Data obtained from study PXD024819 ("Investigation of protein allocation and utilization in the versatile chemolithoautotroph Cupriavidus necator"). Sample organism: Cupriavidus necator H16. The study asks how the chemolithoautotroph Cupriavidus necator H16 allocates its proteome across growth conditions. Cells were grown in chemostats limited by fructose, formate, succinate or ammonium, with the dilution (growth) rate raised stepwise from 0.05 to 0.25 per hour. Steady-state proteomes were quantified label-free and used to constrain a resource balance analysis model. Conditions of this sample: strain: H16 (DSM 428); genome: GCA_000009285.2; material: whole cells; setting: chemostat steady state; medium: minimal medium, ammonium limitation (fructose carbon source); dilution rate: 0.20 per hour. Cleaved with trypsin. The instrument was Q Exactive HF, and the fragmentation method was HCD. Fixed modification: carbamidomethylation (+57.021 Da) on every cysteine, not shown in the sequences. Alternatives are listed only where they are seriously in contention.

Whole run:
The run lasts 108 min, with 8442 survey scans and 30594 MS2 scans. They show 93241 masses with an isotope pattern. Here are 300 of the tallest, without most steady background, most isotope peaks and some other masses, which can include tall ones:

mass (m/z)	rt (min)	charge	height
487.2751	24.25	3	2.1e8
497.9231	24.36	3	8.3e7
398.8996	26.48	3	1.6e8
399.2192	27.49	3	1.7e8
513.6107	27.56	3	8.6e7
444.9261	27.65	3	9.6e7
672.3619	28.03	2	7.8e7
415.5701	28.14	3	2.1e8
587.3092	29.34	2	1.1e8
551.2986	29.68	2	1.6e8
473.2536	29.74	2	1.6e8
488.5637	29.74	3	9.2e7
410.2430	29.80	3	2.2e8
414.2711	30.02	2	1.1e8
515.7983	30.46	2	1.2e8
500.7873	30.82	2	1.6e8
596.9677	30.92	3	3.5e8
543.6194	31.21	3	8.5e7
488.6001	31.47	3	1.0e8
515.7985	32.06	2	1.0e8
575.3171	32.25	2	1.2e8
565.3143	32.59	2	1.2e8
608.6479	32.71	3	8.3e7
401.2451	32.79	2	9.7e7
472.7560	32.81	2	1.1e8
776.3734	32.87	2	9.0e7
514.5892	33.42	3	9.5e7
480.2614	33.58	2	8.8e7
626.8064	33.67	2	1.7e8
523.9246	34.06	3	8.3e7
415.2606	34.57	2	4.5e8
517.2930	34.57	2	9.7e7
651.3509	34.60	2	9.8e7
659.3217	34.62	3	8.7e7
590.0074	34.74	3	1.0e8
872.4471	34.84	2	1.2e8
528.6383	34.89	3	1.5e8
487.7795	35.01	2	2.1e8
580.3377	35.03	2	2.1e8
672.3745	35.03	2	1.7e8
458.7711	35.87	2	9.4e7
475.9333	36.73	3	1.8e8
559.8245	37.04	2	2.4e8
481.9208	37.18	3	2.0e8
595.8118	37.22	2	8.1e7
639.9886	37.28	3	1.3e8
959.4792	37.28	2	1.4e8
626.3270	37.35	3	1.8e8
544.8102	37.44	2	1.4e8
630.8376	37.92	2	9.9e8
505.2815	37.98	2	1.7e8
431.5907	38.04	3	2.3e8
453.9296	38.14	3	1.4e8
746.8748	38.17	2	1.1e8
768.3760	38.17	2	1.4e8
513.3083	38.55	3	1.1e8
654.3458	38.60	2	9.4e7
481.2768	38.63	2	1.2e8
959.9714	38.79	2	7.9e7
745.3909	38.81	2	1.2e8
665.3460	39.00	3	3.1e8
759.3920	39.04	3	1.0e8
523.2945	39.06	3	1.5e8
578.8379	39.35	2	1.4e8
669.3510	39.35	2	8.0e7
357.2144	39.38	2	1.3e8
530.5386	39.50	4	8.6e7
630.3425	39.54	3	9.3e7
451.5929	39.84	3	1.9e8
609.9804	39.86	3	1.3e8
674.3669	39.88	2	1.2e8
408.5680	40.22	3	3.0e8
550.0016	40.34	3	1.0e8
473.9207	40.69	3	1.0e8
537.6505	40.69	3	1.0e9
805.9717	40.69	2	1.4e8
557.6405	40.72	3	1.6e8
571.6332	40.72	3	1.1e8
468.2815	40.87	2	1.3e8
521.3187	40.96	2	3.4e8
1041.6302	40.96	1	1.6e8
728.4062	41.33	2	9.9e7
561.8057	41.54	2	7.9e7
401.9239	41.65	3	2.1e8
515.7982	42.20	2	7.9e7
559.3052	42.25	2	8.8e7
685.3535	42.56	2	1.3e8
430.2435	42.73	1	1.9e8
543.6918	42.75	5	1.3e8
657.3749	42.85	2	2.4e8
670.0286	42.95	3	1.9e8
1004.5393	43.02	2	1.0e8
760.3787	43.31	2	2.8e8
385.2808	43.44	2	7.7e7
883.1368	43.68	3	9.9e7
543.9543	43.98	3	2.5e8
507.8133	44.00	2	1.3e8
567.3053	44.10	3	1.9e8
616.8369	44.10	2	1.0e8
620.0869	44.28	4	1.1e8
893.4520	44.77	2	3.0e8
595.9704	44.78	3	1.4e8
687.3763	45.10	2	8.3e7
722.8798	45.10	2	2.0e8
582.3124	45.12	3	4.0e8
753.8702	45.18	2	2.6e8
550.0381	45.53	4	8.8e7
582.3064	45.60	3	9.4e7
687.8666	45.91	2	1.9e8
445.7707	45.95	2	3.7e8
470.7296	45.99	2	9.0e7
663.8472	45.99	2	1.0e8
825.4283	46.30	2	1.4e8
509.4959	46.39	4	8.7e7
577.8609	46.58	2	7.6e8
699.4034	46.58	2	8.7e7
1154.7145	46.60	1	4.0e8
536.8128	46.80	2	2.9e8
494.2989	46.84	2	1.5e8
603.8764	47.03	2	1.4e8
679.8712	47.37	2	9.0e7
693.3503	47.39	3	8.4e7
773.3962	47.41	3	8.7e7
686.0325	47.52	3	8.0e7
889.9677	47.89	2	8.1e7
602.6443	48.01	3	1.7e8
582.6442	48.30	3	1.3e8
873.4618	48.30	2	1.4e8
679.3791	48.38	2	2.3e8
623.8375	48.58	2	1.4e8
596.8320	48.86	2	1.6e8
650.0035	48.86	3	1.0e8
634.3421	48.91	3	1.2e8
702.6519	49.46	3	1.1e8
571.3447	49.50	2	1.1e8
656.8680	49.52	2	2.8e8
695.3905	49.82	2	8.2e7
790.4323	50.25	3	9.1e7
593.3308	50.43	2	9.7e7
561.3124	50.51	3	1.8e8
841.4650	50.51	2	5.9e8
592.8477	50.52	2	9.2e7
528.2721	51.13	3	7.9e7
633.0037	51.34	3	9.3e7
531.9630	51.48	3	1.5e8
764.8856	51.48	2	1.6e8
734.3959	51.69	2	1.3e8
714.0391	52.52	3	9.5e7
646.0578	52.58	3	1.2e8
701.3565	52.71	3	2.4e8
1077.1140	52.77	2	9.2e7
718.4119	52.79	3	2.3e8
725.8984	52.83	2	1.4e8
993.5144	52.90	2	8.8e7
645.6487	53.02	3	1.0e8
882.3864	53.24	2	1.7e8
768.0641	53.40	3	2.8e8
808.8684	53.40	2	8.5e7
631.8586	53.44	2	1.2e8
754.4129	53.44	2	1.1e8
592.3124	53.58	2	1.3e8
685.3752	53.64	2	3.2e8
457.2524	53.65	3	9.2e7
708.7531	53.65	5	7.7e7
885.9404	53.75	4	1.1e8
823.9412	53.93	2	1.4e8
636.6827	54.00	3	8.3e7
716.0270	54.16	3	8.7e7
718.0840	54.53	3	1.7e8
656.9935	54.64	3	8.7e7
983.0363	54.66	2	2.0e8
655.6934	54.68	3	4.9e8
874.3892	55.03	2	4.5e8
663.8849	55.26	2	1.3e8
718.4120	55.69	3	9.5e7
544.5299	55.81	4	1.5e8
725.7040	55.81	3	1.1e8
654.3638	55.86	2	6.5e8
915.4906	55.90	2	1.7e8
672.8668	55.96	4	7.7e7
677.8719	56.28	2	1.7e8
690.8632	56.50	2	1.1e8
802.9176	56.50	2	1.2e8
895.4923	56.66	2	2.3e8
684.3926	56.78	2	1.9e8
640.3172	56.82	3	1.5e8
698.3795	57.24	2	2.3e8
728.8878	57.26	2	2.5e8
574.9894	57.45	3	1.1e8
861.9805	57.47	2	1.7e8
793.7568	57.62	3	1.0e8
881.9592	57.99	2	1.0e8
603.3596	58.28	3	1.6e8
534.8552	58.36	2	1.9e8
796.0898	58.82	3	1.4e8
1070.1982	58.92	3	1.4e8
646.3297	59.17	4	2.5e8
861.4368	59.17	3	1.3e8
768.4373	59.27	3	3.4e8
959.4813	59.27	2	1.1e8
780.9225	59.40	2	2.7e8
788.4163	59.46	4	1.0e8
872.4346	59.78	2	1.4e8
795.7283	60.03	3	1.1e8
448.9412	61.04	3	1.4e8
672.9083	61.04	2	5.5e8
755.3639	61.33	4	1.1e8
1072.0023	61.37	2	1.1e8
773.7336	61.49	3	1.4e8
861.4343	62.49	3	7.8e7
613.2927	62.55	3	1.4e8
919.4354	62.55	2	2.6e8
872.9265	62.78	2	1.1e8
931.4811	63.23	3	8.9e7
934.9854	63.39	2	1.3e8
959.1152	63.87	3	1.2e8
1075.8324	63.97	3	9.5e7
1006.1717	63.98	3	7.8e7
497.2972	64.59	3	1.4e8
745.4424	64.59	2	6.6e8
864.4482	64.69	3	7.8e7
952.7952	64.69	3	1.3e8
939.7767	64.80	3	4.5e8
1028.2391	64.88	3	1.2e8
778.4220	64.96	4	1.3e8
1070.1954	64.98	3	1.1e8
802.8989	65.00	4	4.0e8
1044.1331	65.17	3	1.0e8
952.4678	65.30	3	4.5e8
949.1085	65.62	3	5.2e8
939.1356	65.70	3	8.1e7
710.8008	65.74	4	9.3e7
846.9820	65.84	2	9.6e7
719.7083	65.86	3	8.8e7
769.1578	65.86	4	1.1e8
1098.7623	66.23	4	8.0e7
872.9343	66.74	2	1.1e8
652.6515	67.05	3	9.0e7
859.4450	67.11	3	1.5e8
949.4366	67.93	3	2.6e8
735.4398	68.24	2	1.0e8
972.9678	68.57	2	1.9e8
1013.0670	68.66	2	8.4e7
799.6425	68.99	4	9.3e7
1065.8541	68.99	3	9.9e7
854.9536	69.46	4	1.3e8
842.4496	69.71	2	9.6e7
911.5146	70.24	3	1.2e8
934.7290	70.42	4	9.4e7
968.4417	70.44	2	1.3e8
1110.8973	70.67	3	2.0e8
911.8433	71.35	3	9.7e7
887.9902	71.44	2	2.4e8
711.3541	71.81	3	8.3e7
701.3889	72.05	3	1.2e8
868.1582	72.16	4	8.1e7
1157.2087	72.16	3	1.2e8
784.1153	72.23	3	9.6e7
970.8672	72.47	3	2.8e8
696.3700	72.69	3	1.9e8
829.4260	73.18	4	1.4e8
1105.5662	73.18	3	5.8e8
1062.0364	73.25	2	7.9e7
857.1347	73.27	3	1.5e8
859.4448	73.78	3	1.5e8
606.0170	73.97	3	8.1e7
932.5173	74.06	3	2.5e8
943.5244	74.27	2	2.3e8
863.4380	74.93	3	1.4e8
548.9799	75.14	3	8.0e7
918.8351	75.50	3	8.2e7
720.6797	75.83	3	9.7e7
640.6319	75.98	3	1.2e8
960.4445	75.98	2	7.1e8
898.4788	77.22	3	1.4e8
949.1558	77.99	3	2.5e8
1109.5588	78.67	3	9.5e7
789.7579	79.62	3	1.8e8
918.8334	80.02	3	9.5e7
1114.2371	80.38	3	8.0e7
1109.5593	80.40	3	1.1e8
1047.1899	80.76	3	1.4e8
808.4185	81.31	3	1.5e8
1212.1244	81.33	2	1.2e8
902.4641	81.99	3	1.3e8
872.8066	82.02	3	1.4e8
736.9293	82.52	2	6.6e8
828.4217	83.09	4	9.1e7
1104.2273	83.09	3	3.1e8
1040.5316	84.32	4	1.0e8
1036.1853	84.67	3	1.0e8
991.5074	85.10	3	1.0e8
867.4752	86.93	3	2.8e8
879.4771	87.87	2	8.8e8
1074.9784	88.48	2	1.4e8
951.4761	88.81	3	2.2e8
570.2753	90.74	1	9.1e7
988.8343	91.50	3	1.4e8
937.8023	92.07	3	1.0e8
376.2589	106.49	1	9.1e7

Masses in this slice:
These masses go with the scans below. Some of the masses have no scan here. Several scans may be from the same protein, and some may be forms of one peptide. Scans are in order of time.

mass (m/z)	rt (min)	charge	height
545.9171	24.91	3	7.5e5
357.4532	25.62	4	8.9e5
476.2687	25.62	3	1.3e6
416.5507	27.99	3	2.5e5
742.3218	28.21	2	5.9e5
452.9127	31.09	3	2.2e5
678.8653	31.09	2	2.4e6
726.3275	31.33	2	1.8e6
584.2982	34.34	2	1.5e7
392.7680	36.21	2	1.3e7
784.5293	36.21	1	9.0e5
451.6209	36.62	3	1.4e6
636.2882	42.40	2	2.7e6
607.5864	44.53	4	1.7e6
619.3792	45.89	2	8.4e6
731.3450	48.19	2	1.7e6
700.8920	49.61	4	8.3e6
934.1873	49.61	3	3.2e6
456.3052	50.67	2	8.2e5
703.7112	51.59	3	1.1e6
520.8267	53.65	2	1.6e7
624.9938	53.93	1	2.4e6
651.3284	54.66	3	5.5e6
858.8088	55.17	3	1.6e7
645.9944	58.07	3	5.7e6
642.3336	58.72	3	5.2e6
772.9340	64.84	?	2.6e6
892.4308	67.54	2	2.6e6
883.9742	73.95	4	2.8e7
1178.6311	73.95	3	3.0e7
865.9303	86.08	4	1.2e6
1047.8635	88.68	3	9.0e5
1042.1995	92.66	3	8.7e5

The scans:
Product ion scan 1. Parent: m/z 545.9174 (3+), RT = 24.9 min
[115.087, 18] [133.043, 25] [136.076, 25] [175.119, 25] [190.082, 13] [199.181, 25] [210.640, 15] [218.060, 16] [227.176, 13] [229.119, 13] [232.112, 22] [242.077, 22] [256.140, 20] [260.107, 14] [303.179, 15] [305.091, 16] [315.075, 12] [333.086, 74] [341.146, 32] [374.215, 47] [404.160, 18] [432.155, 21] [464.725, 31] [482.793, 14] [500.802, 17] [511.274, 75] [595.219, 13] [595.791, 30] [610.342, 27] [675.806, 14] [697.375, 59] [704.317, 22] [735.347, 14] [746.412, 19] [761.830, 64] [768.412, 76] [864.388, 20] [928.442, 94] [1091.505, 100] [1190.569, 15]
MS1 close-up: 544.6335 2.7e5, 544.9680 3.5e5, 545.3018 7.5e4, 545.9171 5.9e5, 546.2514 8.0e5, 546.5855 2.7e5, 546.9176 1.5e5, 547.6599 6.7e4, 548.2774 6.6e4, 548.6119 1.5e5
Marked peaks:
y1 175.119
y2 303.179
y3 374.215
y4 511.274
y4^2+ 256.140
y5 610.342
y6 697.375
y7 768.412
y8 928.442
y8^2+ 464.725
y9 1091.505
y10 1190.569
y10^2+ 595.791
y11^2+ 675.806
y12^2+ 704.317
y13^2+ 761.830
b2 229.119
GC internal 218.060
CV-CO internal 232.112
CV internal 260.107
N[Deamidated]GC internal 333.086
N[Deamidated]GCV internal 432.155
imm. C(cam) 133.043
imm. Y 136.076
Rank 1: IN[Deamidated]GCVYCASVHAQR (99%)

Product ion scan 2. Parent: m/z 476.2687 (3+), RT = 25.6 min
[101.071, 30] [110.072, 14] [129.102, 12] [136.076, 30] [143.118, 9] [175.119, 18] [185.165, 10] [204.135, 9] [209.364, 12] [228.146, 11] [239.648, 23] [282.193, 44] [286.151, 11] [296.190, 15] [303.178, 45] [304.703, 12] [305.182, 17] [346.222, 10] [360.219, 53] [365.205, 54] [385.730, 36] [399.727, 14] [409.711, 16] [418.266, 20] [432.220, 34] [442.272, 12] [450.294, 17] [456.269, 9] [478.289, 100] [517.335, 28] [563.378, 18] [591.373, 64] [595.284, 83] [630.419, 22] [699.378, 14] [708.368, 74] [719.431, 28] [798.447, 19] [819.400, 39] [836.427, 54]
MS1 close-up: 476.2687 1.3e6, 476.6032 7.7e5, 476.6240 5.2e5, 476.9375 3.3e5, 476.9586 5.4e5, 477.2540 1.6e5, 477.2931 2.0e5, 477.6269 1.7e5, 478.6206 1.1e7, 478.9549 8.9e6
Marked peaks:
y1 175.119
y2 303.178
y3 432.220
y4 595.284
y5 708.368
y6 836.427
b2 228.146
b3 365.205
b4 478.289
b4^2+ 239.648
b5 591.373
b5^2+ 296.190
b6 719.431
b6^2+ 360.219
y2-NH3 286.151
y6-NH3 819.400
y6-H2O^2+ 409.711
a4 450.294
a5 563.378
imm. Q 101.071
imm. H 110.072
imm. Y 136.076
Rank 1: ARHLIQLYEQR (99%)
Probable second peptide in the scan: IRKGDEVIVLTGK/3 at m/z 476.62, with y2 204.135, y3 305.182, y4 418.266, y5 517.335, y6 630.419, b6 699.378, b7 798.447

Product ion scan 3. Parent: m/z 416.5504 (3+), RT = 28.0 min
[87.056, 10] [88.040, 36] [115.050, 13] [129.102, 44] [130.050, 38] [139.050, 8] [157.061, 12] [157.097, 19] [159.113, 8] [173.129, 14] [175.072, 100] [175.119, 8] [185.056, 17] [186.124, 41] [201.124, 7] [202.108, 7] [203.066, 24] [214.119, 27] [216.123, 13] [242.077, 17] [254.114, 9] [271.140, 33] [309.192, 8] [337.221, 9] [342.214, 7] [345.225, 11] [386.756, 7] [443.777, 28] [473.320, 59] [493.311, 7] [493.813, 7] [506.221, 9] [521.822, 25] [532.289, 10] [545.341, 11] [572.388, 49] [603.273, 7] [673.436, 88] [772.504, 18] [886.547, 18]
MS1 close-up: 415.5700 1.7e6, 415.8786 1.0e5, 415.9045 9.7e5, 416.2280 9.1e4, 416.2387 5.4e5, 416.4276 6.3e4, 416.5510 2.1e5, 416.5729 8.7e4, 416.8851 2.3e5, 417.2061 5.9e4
Marked peaks:
y1 175.119
y4 506.221
y5 603.273
b4 532.289
imm. D 88.040
Rank 1: LFRDLPSEDR (80%)
Probable second peptide in the scan: DSGVNVTVGLRK/3 at m/z 415.57, with b2 203.066, y4 473.320, y5 572.388, y6 673.436, y7 772.504, y8 886.547

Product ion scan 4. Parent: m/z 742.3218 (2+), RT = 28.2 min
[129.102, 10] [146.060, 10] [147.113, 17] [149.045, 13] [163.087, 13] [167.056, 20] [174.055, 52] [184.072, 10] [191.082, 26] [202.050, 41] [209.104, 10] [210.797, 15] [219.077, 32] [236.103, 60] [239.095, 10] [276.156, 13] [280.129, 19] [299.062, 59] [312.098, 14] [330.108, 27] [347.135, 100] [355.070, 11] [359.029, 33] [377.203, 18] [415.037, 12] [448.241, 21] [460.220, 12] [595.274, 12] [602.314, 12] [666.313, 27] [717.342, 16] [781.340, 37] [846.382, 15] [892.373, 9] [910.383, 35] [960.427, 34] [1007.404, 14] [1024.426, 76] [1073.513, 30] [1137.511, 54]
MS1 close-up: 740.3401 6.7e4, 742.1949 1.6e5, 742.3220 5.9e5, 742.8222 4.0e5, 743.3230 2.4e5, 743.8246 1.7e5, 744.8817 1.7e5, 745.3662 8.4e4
Marked peaks:
y1 147.113
y2 276.156
y3 377.203
y4 448.241
y5 595.274
y6 666.313
y7 781.340
y8 910.383
y9 1024.426
y10 1137.511
b2 347.135
b3 460.220
y1-H2O 129.102
y6-CH4SO 602.314
y7-CH4SO 717.342
y8-CH4SO 846.382
y8-H2O 892.373
y9-CH4SO 960.427
y9-NH3 1007.404
y10-CH4SO 1073.513
b2-NH3 330.108
a1 191.082
Rank 1: W[Dioxidation]QLNEDAM[Oxidation]ATEK (90%)

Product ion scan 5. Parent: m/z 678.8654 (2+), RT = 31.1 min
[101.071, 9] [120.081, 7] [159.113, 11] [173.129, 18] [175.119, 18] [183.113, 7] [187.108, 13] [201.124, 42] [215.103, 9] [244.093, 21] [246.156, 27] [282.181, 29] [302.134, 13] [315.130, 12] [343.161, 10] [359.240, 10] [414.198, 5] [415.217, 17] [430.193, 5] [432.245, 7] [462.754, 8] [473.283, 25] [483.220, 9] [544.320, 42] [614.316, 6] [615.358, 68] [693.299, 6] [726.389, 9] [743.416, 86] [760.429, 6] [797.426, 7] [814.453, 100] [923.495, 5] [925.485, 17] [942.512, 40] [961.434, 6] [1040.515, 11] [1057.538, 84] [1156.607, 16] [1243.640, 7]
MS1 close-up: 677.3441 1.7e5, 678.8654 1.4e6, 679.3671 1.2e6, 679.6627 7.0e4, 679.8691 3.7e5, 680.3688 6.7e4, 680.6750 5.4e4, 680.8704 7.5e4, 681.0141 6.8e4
Marked peaks:
y1 175.119
y2 246.156
y3 359.240
y4 473.283
y5 544.320
y6 615.358
y7 743.416
y8 814.453
y9 942.512
y10 1057.538
y11 1156.607
y12 1243.640
b2 201.124
b4 415.217
b6 614.316
y7-NH3 726.389
y8-NH3 797.426
y9-NH3 925.485
y10-NH3 1040.515
b2-H2O 183.113
b3-H2O 282.181
a2 173.129
SV-CO internal 159.113
SV internal 187.108
VD internal 215.103
DQ internal 244.093
SVD internal 302.134
DQA internal 315.130
VDQ internal 343.161
VDQA internal 414.198
SVDQ internal 430.193
imm. Q 101.071
Rank 1: LSVDQAQAANIAR (99%)

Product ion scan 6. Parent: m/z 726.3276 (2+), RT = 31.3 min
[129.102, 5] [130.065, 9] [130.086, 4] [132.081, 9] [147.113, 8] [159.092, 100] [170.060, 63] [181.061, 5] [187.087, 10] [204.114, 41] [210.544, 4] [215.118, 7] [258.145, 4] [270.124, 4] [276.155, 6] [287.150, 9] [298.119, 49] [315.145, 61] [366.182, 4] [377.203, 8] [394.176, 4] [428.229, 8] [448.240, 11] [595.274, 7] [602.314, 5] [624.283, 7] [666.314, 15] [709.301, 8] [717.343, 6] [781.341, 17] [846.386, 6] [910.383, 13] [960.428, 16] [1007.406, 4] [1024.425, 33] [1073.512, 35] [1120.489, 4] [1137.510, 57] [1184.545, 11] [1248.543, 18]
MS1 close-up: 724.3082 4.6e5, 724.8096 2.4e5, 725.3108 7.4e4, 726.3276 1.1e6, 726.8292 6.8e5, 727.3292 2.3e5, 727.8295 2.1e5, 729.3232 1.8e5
Compared with scan 4, the neutral mass is about 31.99 Da lighter. Recurring here: scan 4's y3, y4, y5, y6, y7, y8, y9 and y10. Shifted by that mass: that scan's b2 to 315.145, b3 to 428.229.
Marked peaks:
y1 147.113
y2 276.155
y3 377.203
y4 448.240
y5 595.274
y6 666.314
y7 781.341
y8 910.383
y9 1024.425
y10 1137.510
b2 315.145
b3 428.229
y1-H2O 129.102
y1-NH3 130.086
y2-H2O 258.145
y6-CH4SO 602.314
y7-CH4SO 717.343
y8-CH4SO 846.386
y9-CH4SO 960.428
y9-NH3 1007.406
y10-CH4SO 1073.512
y10-NH3 1120.489
y11-NH3 1248.543
y11-H2O^2+ 624.283
b2-NH3 298.119
a2 287.150
imm. W 159.092
Rank 1: WQLNEDAM[Oxidation]ATEK (99%)

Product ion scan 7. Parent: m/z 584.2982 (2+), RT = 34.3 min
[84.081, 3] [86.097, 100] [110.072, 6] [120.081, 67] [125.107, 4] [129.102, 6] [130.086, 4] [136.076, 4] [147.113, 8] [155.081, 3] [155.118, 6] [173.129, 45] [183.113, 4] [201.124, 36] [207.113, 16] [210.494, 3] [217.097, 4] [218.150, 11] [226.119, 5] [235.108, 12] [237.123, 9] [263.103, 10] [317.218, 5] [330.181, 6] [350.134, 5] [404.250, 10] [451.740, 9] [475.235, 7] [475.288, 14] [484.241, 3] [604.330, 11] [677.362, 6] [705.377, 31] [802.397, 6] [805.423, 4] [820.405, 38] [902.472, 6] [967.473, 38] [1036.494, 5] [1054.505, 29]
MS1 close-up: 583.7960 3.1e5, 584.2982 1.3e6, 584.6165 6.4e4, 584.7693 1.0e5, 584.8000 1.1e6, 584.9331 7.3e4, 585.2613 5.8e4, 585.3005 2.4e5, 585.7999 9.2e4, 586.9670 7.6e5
Marked peaks:
y1 147.113
y2 218.150
y3 317.218
y4 404.250
y5 475.288
y6 604.330
y7 705.377
y8 820.405
y9 967.473
y9^2+ 484.241
y10 1054.505
b2 201.124
y1-H2O 129.102
y1-NH3 130.086
y8-H2O 802.397
y9-H2O^2+ 475.235
y10-H2O 1036.494
b2-H2O 183.113
b3-H2O 330.181
a2 173.129
SF-CO internal 207.113
SF-H2O internal 217.097
SF internal 235.108
FD internal 263.103
SFD internal 350.134
imm. K-NH3 84.081
imm. L/I 86.097
imm. F 120.081
Rank 1: LSFDTEASVAK (99%)

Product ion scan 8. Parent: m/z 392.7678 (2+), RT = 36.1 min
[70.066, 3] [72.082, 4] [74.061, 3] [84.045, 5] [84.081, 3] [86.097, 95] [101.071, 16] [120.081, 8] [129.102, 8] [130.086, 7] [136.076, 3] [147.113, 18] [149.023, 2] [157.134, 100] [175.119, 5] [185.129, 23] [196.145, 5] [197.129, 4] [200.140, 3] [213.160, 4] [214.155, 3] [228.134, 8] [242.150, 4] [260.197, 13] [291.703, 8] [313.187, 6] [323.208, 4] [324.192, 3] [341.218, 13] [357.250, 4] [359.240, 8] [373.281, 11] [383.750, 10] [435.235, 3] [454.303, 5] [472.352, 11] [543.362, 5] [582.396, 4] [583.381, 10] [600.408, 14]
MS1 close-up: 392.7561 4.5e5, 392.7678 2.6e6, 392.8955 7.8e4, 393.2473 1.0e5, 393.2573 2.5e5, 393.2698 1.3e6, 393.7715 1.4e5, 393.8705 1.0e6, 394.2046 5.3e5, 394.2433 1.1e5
Marked peaks:
y1 147.113
y2 260.197
y3 373.281
y4 472.352
y5 600.408
y6^2+ 357.250
b2 185.129
b3 313.187
y1-H2O 129.102
y1-NH3 130.086
y5-NH3 583.381
a2 157.134
QV-CO internal 200.140
VL internal 213.160
LQ-CO internal 214.155
QV internal 228.134
LQ internal 242.150
LQV internal 341.218
LQVL internal 454.303
imm. V 72.082
imm. Q-NH3 84.045
imm. K-NH3 84.081
imm. L/I 86.097
imm. Q 101.071
Rank 1: ALQVLIK (99%)

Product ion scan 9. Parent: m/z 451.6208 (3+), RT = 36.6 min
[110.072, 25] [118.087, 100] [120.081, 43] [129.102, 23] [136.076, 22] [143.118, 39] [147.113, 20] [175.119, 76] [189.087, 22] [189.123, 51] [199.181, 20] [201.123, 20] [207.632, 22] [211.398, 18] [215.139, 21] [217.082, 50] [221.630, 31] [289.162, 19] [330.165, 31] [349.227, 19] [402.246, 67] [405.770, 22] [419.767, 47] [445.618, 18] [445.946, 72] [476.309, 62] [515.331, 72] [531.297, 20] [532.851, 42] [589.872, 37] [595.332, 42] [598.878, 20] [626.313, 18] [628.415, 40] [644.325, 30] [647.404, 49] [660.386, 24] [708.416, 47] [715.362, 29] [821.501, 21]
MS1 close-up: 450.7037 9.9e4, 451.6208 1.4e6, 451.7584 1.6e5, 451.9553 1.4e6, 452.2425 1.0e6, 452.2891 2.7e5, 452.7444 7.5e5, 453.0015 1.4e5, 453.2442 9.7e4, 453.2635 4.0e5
Marked peaks:
y1 175.119
y2 289.162
y3 402.246
y4 515.331
y5 628.415
y10^2+ 598.878
b3^2+ 221.630
b7^2+ 419.767
b8^2+ 476.309
b9^2+ 532.851
b10^2+ 589.872
b5-NH3 595.332
b6-NH3 708.416
b7-NH3 821.501
p-H2O^3+ 445.618
p-NH3^3+ 445.946
Rank 1: RRELGLLILNR (99%)

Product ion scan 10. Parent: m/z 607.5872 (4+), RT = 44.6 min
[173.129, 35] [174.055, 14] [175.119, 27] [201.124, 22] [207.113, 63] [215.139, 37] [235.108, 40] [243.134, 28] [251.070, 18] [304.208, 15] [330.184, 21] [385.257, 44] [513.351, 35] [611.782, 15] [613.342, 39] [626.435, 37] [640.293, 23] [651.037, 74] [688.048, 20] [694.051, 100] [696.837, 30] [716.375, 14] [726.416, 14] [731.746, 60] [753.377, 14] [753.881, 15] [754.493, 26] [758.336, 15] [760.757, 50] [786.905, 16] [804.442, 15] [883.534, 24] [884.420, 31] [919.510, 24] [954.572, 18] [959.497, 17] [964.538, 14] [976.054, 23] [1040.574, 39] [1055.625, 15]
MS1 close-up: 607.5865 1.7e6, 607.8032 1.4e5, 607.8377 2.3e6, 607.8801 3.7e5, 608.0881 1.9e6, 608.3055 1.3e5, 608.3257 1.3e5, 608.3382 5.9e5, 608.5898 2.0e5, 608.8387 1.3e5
Marked peaks:
y1 175.119
y3 385.257
y4 513.351
y5 626.435
y6 754.493
y7 883.534
y8 954.572
y9 1055.625
y13^2+ 726.416
y16^2+ 919.510
y16^3+ 613.342
y17^2+ 976.054
y17^3+ 651.037
y18^2+ 1040.574
y18^3+ 694.051
y19^3+ 731.746
y20^3+ 760.757
b2 235.108
b3-H2O 330.184
a2 207.113
SI-CO internal 173.129
SI internal 201.124
LT internal 215.139
IE internal 243.134
Rank 1: FSIELTERPAEVTAEQLKPLR (99%)

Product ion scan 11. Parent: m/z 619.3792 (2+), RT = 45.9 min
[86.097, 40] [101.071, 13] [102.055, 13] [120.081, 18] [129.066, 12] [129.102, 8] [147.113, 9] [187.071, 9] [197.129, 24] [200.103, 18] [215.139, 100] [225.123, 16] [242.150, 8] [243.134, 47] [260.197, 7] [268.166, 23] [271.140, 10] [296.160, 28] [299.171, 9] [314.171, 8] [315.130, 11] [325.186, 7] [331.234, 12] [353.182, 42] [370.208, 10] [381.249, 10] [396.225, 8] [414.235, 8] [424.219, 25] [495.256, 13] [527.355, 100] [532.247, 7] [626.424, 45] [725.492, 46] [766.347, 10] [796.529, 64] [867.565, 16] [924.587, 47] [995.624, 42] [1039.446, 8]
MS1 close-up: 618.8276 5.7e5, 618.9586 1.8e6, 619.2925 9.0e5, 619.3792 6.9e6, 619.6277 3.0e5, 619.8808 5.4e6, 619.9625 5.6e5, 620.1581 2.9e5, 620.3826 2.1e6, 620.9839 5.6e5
Marked peaks:
y1 147.113
y2 260.197
y3 331.234
y5 527.355
y6 626.424
y7 725.492
y8 796.529
y9 867.565
y10 924.587
y11 995.624
b2 243.134
b3 314.171
y1-H2O 129.102
b2-H2O 225.123
b3-H2O 296.160
b4-H2O 353.182
b5-H2O 424.219
b6-H2O 495.256
a1 102.055
a2 215.139
AG-CO internal 101.071
AG internal 129.066
VP internal 197.129
AGA internal 200.103
LAG internal 242.150
PVA internal 268.166
AGAA internal 271.140
GAAV internal 299.171
PVAL internal 381.249
imm. L/I 86.097
Rank 1: ELAGAAVVPVALK (99%)
Probable second peptide in the scan: GEQIFQIGSESFNNER/3 at m/z 618.96, with b2 187.071, b3 315.130, y4 532.247, y6 766.347, y9 1039.446

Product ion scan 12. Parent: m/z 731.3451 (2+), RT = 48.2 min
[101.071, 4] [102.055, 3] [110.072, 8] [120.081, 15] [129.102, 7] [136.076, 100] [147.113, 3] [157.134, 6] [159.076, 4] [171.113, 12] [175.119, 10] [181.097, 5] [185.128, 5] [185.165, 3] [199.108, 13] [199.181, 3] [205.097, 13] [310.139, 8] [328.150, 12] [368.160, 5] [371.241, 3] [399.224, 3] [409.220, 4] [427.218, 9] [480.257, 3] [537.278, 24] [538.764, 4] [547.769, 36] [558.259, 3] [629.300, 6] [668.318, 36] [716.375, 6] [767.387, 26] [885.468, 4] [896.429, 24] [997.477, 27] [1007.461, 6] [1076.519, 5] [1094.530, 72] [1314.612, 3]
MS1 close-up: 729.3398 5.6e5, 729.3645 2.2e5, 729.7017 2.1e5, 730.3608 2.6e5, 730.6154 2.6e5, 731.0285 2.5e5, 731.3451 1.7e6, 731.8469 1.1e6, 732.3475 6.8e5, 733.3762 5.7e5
Marked peaks:
y1 175.119
y3 409.220
y4 480.257
y5 537.278
y6 668.318
y7 767.387
y8 896.429
y9 997.477
y10 1094.530
y10^2+ 547.769
y11^2+ 629.300
y12 1314.612
b2 205.097
b3 368.160
y10-H2O 1076.519
y10-H2O^2+ 538.764
AS internal 159.076
PT-CO internal 171.113
PT-H2O internal 181.097
PT internal 199.108
PTE-H2O internal 310.139
PTE internal 328.150
PTEV internal 427.218
PTEVM internal 558.259
imm. E 102.055
imm. F 120.081
imm. Y 136.076
Rank 1: FGYPTEVMGASFR (99%)

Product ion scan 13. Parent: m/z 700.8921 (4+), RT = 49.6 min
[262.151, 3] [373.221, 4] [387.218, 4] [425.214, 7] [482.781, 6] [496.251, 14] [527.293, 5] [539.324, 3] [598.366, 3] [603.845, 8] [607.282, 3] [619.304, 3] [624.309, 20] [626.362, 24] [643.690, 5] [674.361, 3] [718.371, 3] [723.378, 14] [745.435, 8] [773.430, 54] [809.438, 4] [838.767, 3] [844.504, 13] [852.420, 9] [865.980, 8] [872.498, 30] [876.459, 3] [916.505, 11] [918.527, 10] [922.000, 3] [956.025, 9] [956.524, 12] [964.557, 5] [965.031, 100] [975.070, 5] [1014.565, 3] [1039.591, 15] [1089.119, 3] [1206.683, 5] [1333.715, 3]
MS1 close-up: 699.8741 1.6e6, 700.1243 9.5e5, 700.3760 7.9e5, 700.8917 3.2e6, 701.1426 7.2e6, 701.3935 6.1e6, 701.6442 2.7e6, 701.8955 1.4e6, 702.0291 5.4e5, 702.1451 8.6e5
Marked peaks:
y2 262.151
y3 425.214
y4 496.251
y5 624.309
y6 723.378
y7 852.420
y12 1333.715
y14^2+ 809.438
y15^2+ 865.980
y16^2+ 916.505
y17^2+ 965.031
y17^3+ 643.690
y18^2+ 1014.565
b5 527.293
b6 626.362
b7 773.430
b7^2+ 387.218
b8 872.498
b17^2+ 918.527
b18^2+ 975.070
b19^2+ 1039.591
b20^2+ 1089.119
y5-NH3 607.282
y17-H2O^2+ 956.025
y17-NH3^2+ 956.524
a6 598.366
a7 745.435
a8 844.504
Rank 1: ARGEIVFVPTIQRPSLALEVQAYSR (99%)

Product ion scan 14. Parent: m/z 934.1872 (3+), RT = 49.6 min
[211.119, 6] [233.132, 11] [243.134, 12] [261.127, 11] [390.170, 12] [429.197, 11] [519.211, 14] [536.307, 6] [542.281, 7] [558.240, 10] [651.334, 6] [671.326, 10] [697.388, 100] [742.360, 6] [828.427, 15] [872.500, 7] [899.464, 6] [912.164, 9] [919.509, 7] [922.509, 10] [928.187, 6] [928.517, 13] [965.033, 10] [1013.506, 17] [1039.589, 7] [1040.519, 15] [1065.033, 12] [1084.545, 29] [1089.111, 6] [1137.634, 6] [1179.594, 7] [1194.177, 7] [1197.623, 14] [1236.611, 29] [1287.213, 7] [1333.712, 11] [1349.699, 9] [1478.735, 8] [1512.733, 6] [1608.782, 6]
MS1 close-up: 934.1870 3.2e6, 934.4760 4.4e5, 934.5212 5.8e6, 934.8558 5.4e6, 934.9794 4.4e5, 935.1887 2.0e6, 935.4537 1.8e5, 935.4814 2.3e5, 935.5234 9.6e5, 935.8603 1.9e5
The same neutral mass as scan 13, in a different charge state and at about the same time. Recurring here: that scan's b8, b19^2+, y12 and y17^2+.
Marked peaks:
y12 1333.712
y17^2+ 965.033
y20^2+ 1137.634
y21^2+ 1194.177
y23^2+ 1287.213
b8 872.500
b19^2+ 1039.589
b2-NH3 211.119
p-H2O^3+ 928.187
p-NH3^3+ 928.517
Rank 1: ARGEIVFVPTIQRPSLALEVQAYSR (90%)
Probable second peptide in the scan: IEIDAELANAMPPEQVK/2 at m/z 934.48, with b2 243.134, b5 542.281, b6 671.326, y6 697.388, y7 828.427, y8 899.464, y9 1013.506, y10 1084.545, y11 1197.623, y14 1512.733

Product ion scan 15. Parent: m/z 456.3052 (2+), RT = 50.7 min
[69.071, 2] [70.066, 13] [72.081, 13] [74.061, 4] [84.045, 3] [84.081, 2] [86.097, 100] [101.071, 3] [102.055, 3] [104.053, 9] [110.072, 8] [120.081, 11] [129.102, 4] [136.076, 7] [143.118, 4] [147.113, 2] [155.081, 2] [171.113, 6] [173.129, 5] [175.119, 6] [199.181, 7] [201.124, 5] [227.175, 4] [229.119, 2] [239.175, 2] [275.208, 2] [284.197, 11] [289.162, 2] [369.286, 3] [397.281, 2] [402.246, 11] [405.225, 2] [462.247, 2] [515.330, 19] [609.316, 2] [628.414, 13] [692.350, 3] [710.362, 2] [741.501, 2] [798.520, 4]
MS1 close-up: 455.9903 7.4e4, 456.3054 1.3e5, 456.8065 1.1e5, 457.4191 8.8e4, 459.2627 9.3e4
Against scan 9, the neutral mass is about 441.24 Da lighter. Recurring here: that scan's y1, y2, y3, y4 and y5.
Marked peaks:
y1 175.119
y2 289.162
y3 402.246
y4 515.330
y5 628.414
y6 741.501
y7 798.520
b2 171.113
b3 284.197
b4 397.281
a2 143.118
a4 369.286
LL-CO internal 199.181
LL internal 227.175
imm. L/I 86.097
Rank 1: LGLLILNR (99%)

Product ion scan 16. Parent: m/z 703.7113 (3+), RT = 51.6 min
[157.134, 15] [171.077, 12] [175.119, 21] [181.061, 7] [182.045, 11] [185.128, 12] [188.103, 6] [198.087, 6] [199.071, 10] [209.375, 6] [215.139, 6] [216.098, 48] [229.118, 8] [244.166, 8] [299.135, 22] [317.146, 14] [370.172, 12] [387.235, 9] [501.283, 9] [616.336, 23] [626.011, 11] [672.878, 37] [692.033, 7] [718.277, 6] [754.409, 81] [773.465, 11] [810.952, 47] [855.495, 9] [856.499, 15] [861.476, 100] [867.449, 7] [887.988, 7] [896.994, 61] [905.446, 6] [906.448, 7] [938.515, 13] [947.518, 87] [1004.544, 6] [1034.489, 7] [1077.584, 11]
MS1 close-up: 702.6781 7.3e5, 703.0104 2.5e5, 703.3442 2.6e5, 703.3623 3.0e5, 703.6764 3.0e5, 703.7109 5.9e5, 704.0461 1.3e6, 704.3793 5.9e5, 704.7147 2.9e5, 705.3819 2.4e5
Marked peaks:
y1 175.119
y6 773.465
y6^2+ 387.235
y10^2+ 616.336
y11^2+ 672.878
y12^2+ 754.409
y13^2+ 810.952
y14^2+ 861.476
y15^2+ 896.994
y16^2+ 947.518
y17^2+ 1004.544
b2 216.098
b3 317.146
y15-H2O^2+ 887.988
y16-H2O^2+ 938.515
b2-H2O 198.087
b2-NH3 199.071
b3-H2O 299.135
b4-H2O 370.172
a2 188.103
TL internal 215.139
LD internal 229.118
Rank 1: TNTATLYLTELDVTRLER (99%)

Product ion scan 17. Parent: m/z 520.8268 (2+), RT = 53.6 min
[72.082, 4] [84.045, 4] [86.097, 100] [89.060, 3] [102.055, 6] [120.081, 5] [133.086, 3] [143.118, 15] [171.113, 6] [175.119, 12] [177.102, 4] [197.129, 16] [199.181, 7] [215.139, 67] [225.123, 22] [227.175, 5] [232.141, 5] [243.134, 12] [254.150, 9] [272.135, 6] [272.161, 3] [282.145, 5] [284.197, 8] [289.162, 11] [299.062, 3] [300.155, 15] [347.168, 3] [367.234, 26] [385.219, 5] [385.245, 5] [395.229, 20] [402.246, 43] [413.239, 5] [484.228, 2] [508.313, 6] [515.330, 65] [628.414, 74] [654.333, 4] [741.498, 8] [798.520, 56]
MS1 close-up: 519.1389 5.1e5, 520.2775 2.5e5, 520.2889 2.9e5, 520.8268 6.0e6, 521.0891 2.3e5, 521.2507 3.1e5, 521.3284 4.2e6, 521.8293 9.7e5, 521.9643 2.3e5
Against scan 15, this peptide measures about 129.04 Da heavier. Recurring here: that scan's y1, y2, y3, y4, y5, y6 and y7. Moved by the same mass: that scan's b2 to 300.155 (b3 here), b3 to 413.239 (b4 here).
Marked peaks:
y1 175.119
y2 289.162
y3 402.246
y4 515.330
y5 628.414
y6 741.498
y7 798.520
b2 243.134
b3 300.155
b4 413.239
y2-NH3 272.135
y3-NH3 385.219
b2-H2O 225.123
b3-H2O 282.145
b4-H2O 395.229
b5-H2O 508.313
a1 102.055
a2 215.139
a3 272.161
a4 385.245
LG-CO internal 143.118
LG internal 171.113
LL-CO internal 199.181
LL internal 227.175
LGL internal 284.197
imm. E-H2O 84.045
imm. L/I 86.097
Rank 1: ELGLLILNR (99%)

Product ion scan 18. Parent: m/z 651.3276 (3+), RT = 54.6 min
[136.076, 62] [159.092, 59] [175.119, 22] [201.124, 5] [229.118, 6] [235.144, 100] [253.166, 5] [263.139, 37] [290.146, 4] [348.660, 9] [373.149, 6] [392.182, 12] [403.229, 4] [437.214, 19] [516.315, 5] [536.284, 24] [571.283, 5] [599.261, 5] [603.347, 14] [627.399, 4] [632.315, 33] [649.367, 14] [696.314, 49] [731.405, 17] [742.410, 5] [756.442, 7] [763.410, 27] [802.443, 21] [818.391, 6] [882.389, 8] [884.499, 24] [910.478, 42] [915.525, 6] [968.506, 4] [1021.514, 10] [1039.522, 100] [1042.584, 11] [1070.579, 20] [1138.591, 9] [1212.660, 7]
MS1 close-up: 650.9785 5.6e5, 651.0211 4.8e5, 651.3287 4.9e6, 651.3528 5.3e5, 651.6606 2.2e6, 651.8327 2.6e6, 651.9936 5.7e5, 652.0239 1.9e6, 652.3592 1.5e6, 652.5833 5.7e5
Marked peaks:
y1 175.119
y4 599.261
y5 696.314
y5^2+ 348.660
y6 882.389
b5 627.399
b6 756.442
b7 884.499
b8 1070.579
y5-CH4SO 632.315
y6-CH4SO 818.391
b2-NH3 253.166
a8 1042.584
imm. Y 136.076
imm. W 159.092
Rank 1: LRPLFEQWWPYM[Oxidation]NR (99%)

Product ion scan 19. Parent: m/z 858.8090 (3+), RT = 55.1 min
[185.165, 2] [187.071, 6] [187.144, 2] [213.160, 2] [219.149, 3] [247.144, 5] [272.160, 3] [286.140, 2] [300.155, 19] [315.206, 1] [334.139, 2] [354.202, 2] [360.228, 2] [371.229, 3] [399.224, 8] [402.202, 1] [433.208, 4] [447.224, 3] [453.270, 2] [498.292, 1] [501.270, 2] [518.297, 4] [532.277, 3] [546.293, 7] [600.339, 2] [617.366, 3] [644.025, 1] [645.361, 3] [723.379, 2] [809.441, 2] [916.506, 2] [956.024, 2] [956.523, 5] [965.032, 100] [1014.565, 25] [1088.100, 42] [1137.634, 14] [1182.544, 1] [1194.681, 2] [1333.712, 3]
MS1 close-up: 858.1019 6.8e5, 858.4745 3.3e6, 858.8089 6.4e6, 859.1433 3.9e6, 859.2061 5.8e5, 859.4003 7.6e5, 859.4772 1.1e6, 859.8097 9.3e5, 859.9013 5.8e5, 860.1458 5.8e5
Marked peaks:
y6 723.379
y12 1333.712
y14^2+ 809.441
y16^2+ 916.506
y17^2+ 965.032
y18^2+ 1014.565
y19^2+ 1088.100
y20^2+ 1137.634
b2 187.071
b3 300.155
b4 399.224
b5 546.293
b6 645.361
y17-H2O^2+ 956.024
y17-NH3^2+ 956.523
a3 272.160
a4 371.229
a5 518.297
a6 617.366
IV-CO internal 185.165
IV internal 213.160
VF-CO internal 219.149
VF internal 247.144
IVF internal 360.228
Rank 1: GEIVFVPTIQRPSLALEVQAYSR via the M+1 peak (90%)

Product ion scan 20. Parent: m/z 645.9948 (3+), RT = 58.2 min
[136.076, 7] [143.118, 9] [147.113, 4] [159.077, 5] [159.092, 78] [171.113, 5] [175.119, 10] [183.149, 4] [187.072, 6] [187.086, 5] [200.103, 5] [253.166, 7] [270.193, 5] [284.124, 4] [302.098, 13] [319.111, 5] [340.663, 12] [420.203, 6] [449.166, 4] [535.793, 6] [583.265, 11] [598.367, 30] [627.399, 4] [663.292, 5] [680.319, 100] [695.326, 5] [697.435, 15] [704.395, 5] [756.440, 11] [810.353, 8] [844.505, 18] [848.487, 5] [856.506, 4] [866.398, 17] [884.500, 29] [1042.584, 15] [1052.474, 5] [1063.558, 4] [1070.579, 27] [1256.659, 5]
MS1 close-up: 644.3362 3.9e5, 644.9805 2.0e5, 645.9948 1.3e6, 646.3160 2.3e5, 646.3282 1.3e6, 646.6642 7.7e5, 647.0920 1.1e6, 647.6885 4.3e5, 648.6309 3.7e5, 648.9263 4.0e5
Compared with scan 18, this peptide measures about 16.00 Da lighter. The peaks in common include scan 18's b5, b6, b7, b8 and y1. Shifted by that mass, divided by the ion's charge: scan 18's y4 to 583.265, y5 to 680.319, y5^2+ to 340.663, y6 to 866.398.
Marked peaks:
y1 175.119
y3 420.203
y4 583.265
y5 680.319
y5^2+ 340.663
y6 866.398
y7 1052.474
b2 270.193
b5 627.399
b6 756.440
b7 884.500
b8 1070.579
b8^2+ 535.793
b9 1256.659
y5-NH3 663.292
b2-NH3 253.166
a7 856.506
a8 1042.584
imm. Y 136.076
imm. W 159.092
Rank 1: LRPLFEQWWPYMNR (99%)

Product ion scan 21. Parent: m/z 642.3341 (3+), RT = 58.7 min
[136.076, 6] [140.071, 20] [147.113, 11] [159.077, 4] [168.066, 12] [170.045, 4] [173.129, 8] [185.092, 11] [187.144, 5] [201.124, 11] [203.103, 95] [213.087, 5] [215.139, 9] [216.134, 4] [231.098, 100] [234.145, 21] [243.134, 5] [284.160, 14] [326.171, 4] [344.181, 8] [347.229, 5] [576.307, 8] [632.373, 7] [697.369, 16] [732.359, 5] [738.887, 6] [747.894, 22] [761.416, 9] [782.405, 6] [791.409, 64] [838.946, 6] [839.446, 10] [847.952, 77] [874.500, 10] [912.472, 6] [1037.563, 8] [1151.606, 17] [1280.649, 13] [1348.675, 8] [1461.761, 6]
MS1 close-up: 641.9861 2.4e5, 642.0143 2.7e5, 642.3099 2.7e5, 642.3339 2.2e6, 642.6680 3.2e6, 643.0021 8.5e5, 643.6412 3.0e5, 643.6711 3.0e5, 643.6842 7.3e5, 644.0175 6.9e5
Marked peaks:
y1 147.113
y2 234.145
y3 347.229
y5 632.373
y6 761.416
y7 874.500
y8 1037.563
y9 1151.606
y9^2+ 576.307
y10 1280.649
y11^2+ 697.369
y12^2+ 747.894
y13^2+ 791.409
y14^2+ 847.952
y15^2+ 912.472
b2 231.098
b3 344.181
y2-H2O 216.134
y12-H2O^2+ 738.887
y13-H2O^2+ 782.405
y14-H2O^2+ 838.946
y14-NH3^2+ 839.446
b2-H2O 213.087
b3-H2O 326.171
a2 203.103
LS-CO internal 173.129
TL-CO internal 187.144
LS internal 201.124
TL internal 215.139
EL internal 243.134
imm. Y 136.076
Rank 1: TELSTLENYLERELSK (99%)

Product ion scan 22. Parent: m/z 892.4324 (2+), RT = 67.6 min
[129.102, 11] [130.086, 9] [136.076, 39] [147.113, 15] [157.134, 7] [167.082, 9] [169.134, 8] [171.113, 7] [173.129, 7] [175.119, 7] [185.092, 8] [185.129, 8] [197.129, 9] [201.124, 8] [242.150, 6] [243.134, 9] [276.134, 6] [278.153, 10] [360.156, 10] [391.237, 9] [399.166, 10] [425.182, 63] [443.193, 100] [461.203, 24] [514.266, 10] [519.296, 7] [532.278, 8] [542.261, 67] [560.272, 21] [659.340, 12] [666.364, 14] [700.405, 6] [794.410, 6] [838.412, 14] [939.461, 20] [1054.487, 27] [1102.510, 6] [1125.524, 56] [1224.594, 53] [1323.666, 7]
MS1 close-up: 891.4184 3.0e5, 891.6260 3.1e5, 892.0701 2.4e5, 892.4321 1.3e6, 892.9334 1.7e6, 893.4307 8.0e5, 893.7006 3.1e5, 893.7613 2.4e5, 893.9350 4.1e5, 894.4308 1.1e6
Marked peaks:
y1 147.113
y2 278.153
y3 391.237
y4 519.296
y5 666.364
y7 838.412
y8 939.461
y9 1054.487
y10 1125.524
y11 1224.594
y12 1323.666
b3 360.156
b4 461.203
b5 560.272
b6 659.340
y1-H2O 129.102
y1-NH3 130.086
b4-H2O 443.193
b5-H2O 542.261
a5 532.278
VA internal 171.113
TV-CO internal 173.129
TV internal 201.124
QL internal 242.150
FQ internal 276.134
Rank 1: [Gln->pyro-Glu]-QFTTVVADTGDFQLMK (99%)

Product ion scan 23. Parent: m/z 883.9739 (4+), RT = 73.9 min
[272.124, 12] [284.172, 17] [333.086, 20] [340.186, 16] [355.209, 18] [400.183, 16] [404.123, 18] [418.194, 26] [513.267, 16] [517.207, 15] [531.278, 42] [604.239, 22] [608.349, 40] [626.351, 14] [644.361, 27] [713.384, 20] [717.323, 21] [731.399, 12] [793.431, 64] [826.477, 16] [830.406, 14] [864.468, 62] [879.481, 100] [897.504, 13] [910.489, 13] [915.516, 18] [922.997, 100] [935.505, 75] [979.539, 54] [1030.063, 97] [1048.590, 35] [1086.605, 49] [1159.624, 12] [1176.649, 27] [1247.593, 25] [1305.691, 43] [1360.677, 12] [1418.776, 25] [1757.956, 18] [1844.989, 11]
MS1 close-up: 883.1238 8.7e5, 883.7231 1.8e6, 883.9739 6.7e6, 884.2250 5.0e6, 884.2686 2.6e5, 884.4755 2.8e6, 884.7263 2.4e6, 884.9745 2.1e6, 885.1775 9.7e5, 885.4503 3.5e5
Marked peaks:
y2 284.172
y3 355.209
y6 608.349
y8 793.431
y9 864.468
y10 935.505
y11 1048.590
y12 1176.649
y13 1305.691
y14 1418.776
y17 1757.956
y17^2+ 879.481
y18 1844.989
y18^2+ 922.997
y19^2+ 979.539
y20^2+ 1030.063
y21^2+ 1086.605
b4 418.194
b5 531.278
b6 644.361
b7 731.399
b9 915.516
b12 1247.593
b13 1360.677
y12-NH3 1159.624
b3-H2O 272.124
b4-H2O 400.183
b5-H2O 513.267
b6-H2O 626.351
b7-H2O 713.384
b9-H2O 897.504
GCD internal 333.086
PEL internal 340.186
AGCD internal 404.123
Rank 1: STTQILSLAGCDLLTISPELLEQLAAGQGPVAHK via the M+1 peak (99%)

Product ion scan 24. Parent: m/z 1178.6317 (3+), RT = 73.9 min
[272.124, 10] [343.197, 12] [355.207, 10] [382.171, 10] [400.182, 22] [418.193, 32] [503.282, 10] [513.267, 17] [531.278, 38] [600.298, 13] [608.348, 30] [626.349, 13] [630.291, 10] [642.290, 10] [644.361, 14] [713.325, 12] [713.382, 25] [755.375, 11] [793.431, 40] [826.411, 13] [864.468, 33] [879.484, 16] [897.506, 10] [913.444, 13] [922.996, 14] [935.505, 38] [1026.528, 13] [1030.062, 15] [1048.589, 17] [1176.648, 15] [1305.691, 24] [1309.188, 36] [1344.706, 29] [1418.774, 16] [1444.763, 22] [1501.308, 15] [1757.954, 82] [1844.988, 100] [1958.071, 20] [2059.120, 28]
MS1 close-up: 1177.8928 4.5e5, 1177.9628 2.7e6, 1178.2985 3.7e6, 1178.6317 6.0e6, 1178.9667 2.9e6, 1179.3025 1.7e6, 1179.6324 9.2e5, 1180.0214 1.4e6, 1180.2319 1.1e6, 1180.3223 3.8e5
Marked peaks:
y3 355.207
y6 608.348
y8 793.431
y9 864.468
y10 935.505
y11 1048.589
y12 1176.648
y13 1305.691
y14 1418.774
y17 1757.954
y17^2+ 879.484
y18 1844.988
y18^2+ 922.996
y19 1958.071
y20 2059.120
y20^2+ 1030.062
y25^2+ 1309.188
y26^2+ 1344.706
y28^2+ 1444.763
y29^2+ 1501.308
b4 418.193
b5 531.278
b6 644.361
b3-H2O 272.124
b4-H2O 400.182
b5-H2O 513.267
b6-H2O 626.349
b7-H2O 713.382
b9-H2O 897.506
a5 503.282
TQI internal 343.197
Rank 1: STTQILSLAGCDLLTISPELLEQLAAGQGPVAHK via the M+2 peak (99%)

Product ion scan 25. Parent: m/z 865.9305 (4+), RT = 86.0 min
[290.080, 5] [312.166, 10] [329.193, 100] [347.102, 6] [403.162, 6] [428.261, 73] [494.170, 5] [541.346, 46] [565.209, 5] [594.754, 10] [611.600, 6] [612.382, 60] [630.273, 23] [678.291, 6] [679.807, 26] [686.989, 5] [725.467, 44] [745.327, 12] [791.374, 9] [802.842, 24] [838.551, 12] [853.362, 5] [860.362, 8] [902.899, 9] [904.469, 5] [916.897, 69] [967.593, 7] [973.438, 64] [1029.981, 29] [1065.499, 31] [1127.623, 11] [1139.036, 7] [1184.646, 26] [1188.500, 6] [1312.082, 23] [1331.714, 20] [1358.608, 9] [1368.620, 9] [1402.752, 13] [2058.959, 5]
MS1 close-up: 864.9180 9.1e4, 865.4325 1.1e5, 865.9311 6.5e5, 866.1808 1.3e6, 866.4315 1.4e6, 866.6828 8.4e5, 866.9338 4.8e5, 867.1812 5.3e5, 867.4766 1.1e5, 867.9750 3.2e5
Marked peaks:
y3 329.193
y4 428.261
y5 541.346
y6 612.382
y7 725.467
y8 838.551
y9 967.593
y10 1127.623
y11 1184.646
y12 1331.714
y13 1402.752
b8 860.362
b12 1188.500
b12^2+ 594.754
b13^2+ 630.273
b14 1358.608
b14^2+ 679.807
b16^2+ 802.842
b18^2+ 916.897
b18^3+ 611.600
b19^2+ 973.438
b20 2058.959
b20^2+ 1029.981
b20^3+ 686.989
b21^2+ 1065.499
b22^2+ 1139.036
b25^2+ 1312.082
b26^2+ 1368.620
y3-NH3 312.166
CE internal 290.080
GCE internal 347.102
CEI internal 403.162
FGCE internal 494.170
Rank 1: AVQDHHGN[Deamidated]GGVDAVMDEVLIAFGCEILAIVPGR (65%)

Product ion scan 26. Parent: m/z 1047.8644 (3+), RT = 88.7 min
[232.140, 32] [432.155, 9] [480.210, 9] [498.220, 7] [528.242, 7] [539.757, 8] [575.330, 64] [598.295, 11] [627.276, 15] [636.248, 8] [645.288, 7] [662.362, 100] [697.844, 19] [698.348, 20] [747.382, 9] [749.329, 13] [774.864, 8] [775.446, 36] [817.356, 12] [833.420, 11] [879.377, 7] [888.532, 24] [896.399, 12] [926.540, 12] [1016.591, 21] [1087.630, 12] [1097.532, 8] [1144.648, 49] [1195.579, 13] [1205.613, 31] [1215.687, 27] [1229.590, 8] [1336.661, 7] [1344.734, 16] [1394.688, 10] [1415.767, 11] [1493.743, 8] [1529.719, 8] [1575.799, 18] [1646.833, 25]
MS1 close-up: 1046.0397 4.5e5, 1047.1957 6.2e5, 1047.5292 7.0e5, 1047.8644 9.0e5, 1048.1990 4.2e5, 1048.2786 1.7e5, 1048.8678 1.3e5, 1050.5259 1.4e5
Marked peaks:
y2 232.140
y5 575.330
y6 662.362
y7 775.446
y8 888.532
y9 1016.591
y10 1087.630
y11 1144.648
y12 1215.687
y13 1344.734
y14 1415.767
y15 1575.799
y16 1646.833
b5 636.248
b6 749.329
b7 896.399
b10 1195.579
b12 1394.688
b13 1493.743
b7-NH3 879.377
ACAE internal 432.155
Rank 1: CNM[Oxidation]TLLFSLVQAVACAEAGAQLISPFVGR via the M+2 peak (99%)

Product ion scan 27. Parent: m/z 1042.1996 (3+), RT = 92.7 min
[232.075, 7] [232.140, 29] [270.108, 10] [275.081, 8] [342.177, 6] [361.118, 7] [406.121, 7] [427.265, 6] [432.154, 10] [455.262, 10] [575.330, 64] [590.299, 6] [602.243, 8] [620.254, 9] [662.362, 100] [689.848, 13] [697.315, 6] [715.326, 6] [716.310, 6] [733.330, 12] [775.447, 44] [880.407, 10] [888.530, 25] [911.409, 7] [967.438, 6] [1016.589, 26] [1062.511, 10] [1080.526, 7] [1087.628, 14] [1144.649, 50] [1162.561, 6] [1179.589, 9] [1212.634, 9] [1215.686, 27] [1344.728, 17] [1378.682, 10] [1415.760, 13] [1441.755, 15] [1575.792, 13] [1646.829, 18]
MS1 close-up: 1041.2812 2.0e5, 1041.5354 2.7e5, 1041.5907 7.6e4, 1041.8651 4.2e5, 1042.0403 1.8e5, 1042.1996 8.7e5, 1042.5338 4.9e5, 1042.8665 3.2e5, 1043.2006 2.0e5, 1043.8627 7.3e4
Marked peaks:
y2 232.140
y5 575.330
y6 662.362
y7 775.447
y8 888.530
y9 1016.589
y10 1087.628
y11 1144.649
y12 1215.686
y13 1344.728
y14 1415.760
y15 1575.792
y16 1646.829
b2 275.081
b3 406.121
b5 620.254
b7 880.407
b8 967.438
b9 1080.526
b10 1179.589
b12 1378.682
b5-H2O 602.243
b6-H2O 715.326
b6-NH3 716.310
b9-H2O 1062.511
b10-NH3 1162.561
AC internal 232.075
CAE internal 361.118
ACAE internal 432.154
Rank 1: CNMTLLFSLVQAVACAEAGAQLISPFVGR via the M+1 peak (99%)

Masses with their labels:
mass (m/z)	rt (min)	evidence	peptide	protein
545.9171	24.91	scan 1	IN[Deamidated]GCVYCASVHAQR	Alkylhydroperoxidase (Q0KBA5)
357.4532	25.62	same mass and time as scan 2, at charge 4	ARHLIQLYEQR	tal
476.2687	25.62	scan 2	ARHLIQLYEQR	tal
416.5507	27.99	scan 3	LFRDLPSEDR (uncertain)	PHG370, if the peptide is right
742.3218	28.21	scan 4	W[Dioxidation]QLNEDAM[Oxidation]ATEK	tal
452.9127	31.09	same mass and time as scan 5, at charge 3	LSVDQAQAANIAR	tal
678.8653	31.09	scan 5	LSVDQAQAANIAR	tal
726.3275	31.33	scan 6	WQLNEDAM[Oxidation]ATEK	tal
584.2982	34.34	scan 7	LSFDTEASVAK	tal
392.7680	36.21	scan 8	ALQVLIK	PHG370
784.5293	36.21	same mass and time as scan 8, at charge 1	ALQVLIK	PHG370
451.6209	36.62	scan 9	RRELGLLILNR	PHG370
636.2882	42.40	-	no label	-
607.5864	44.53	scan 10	FSIELTERPAEVTAEQLKPLR	Alkylhydroperoxidase (Q0KBA5)
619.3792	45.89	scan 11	ELAGAAVVPVALK	PHG370
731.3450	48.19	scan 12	FGYPTEVMGASFR	tal
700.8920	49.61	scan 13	ARGEIVFVPTIQRPSLALEVQAYSR	PHG370
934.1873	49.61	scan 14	ARGEIVFVPTIQRPSLALEVQAYSR	PHG370
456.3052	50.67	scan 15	LGLLILNR	PHG370
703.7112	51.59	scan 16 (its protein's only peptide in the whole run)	TNTATLYLTELDVTRLER	greA2 (rests on one peptide)
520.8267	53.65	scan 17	ELGLLILNR	PHG370
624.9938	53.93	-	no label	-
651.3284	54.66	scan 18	LRPLFEQWWPYM[Oxidation]NR	PHG370
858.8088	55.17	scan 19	GEIVFVPTIQRPSLALEVQAYSR via the M+1 peak	PHG370
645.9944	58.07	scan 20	LRPLFEQWWPYMNR	PHG370
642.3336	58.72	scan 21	TELSTLENYLERELSK	PHG370
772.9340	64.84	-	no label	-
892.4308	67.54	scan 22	[Gln->pyro-Glu]-QFTTVVADTGDFQLMK	tal
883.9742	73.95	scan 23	STTQILSLAGCDLLTISPELLEQLAAGQGPVAHK via the M+1 peak	tal
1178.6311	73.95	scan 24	STTQILSLAGCDLLTISPELLEQLAAGQGPVAHK via the M+2 peak	tal
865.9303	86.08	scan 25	AVQDHHGN[Deamidated]GGVDAVMDEVLIAFGCEILAIVPGR (uncertain)	tal, if the peptide is right
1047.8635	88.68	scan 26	CNM[Oxidation]TLLFSLVQAVACAEAGAQLISPFVGR via the M+2 peak	tal
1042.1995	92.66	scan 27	CNMTLLFSLVQAVACAEAGAQLISPFVGR via the M+1 peak	tal

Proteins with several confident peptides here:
- Scans 1 and 10: 2 peptides of Alkylhydroperoxidase (H16_A1584, Q0KBA5). These scans cover residues 92-105 and 138-158 of its 198 residues.
- Scans 2, 4, 5, 6, 7, 12, 22, 23, 24, 26 and 27: 8 peptides of Transaldolase (tal, Q0K979). These scans cover residues 9-24, 95-116, 147-175, 214-273 and 283-294 of its 318 residues. Scan 25 may belong here too.
- Scans 8, 9, 11, 13, 14, 15, 17, 18, 19, 20 and 21: 9 peptides of ATPase (PHG370, Q7WWX2). These scans cover residues 96-119, 125-138, 154-169, 194-218 and 223-229 of its 283 residues. Scan 3 may belong here too.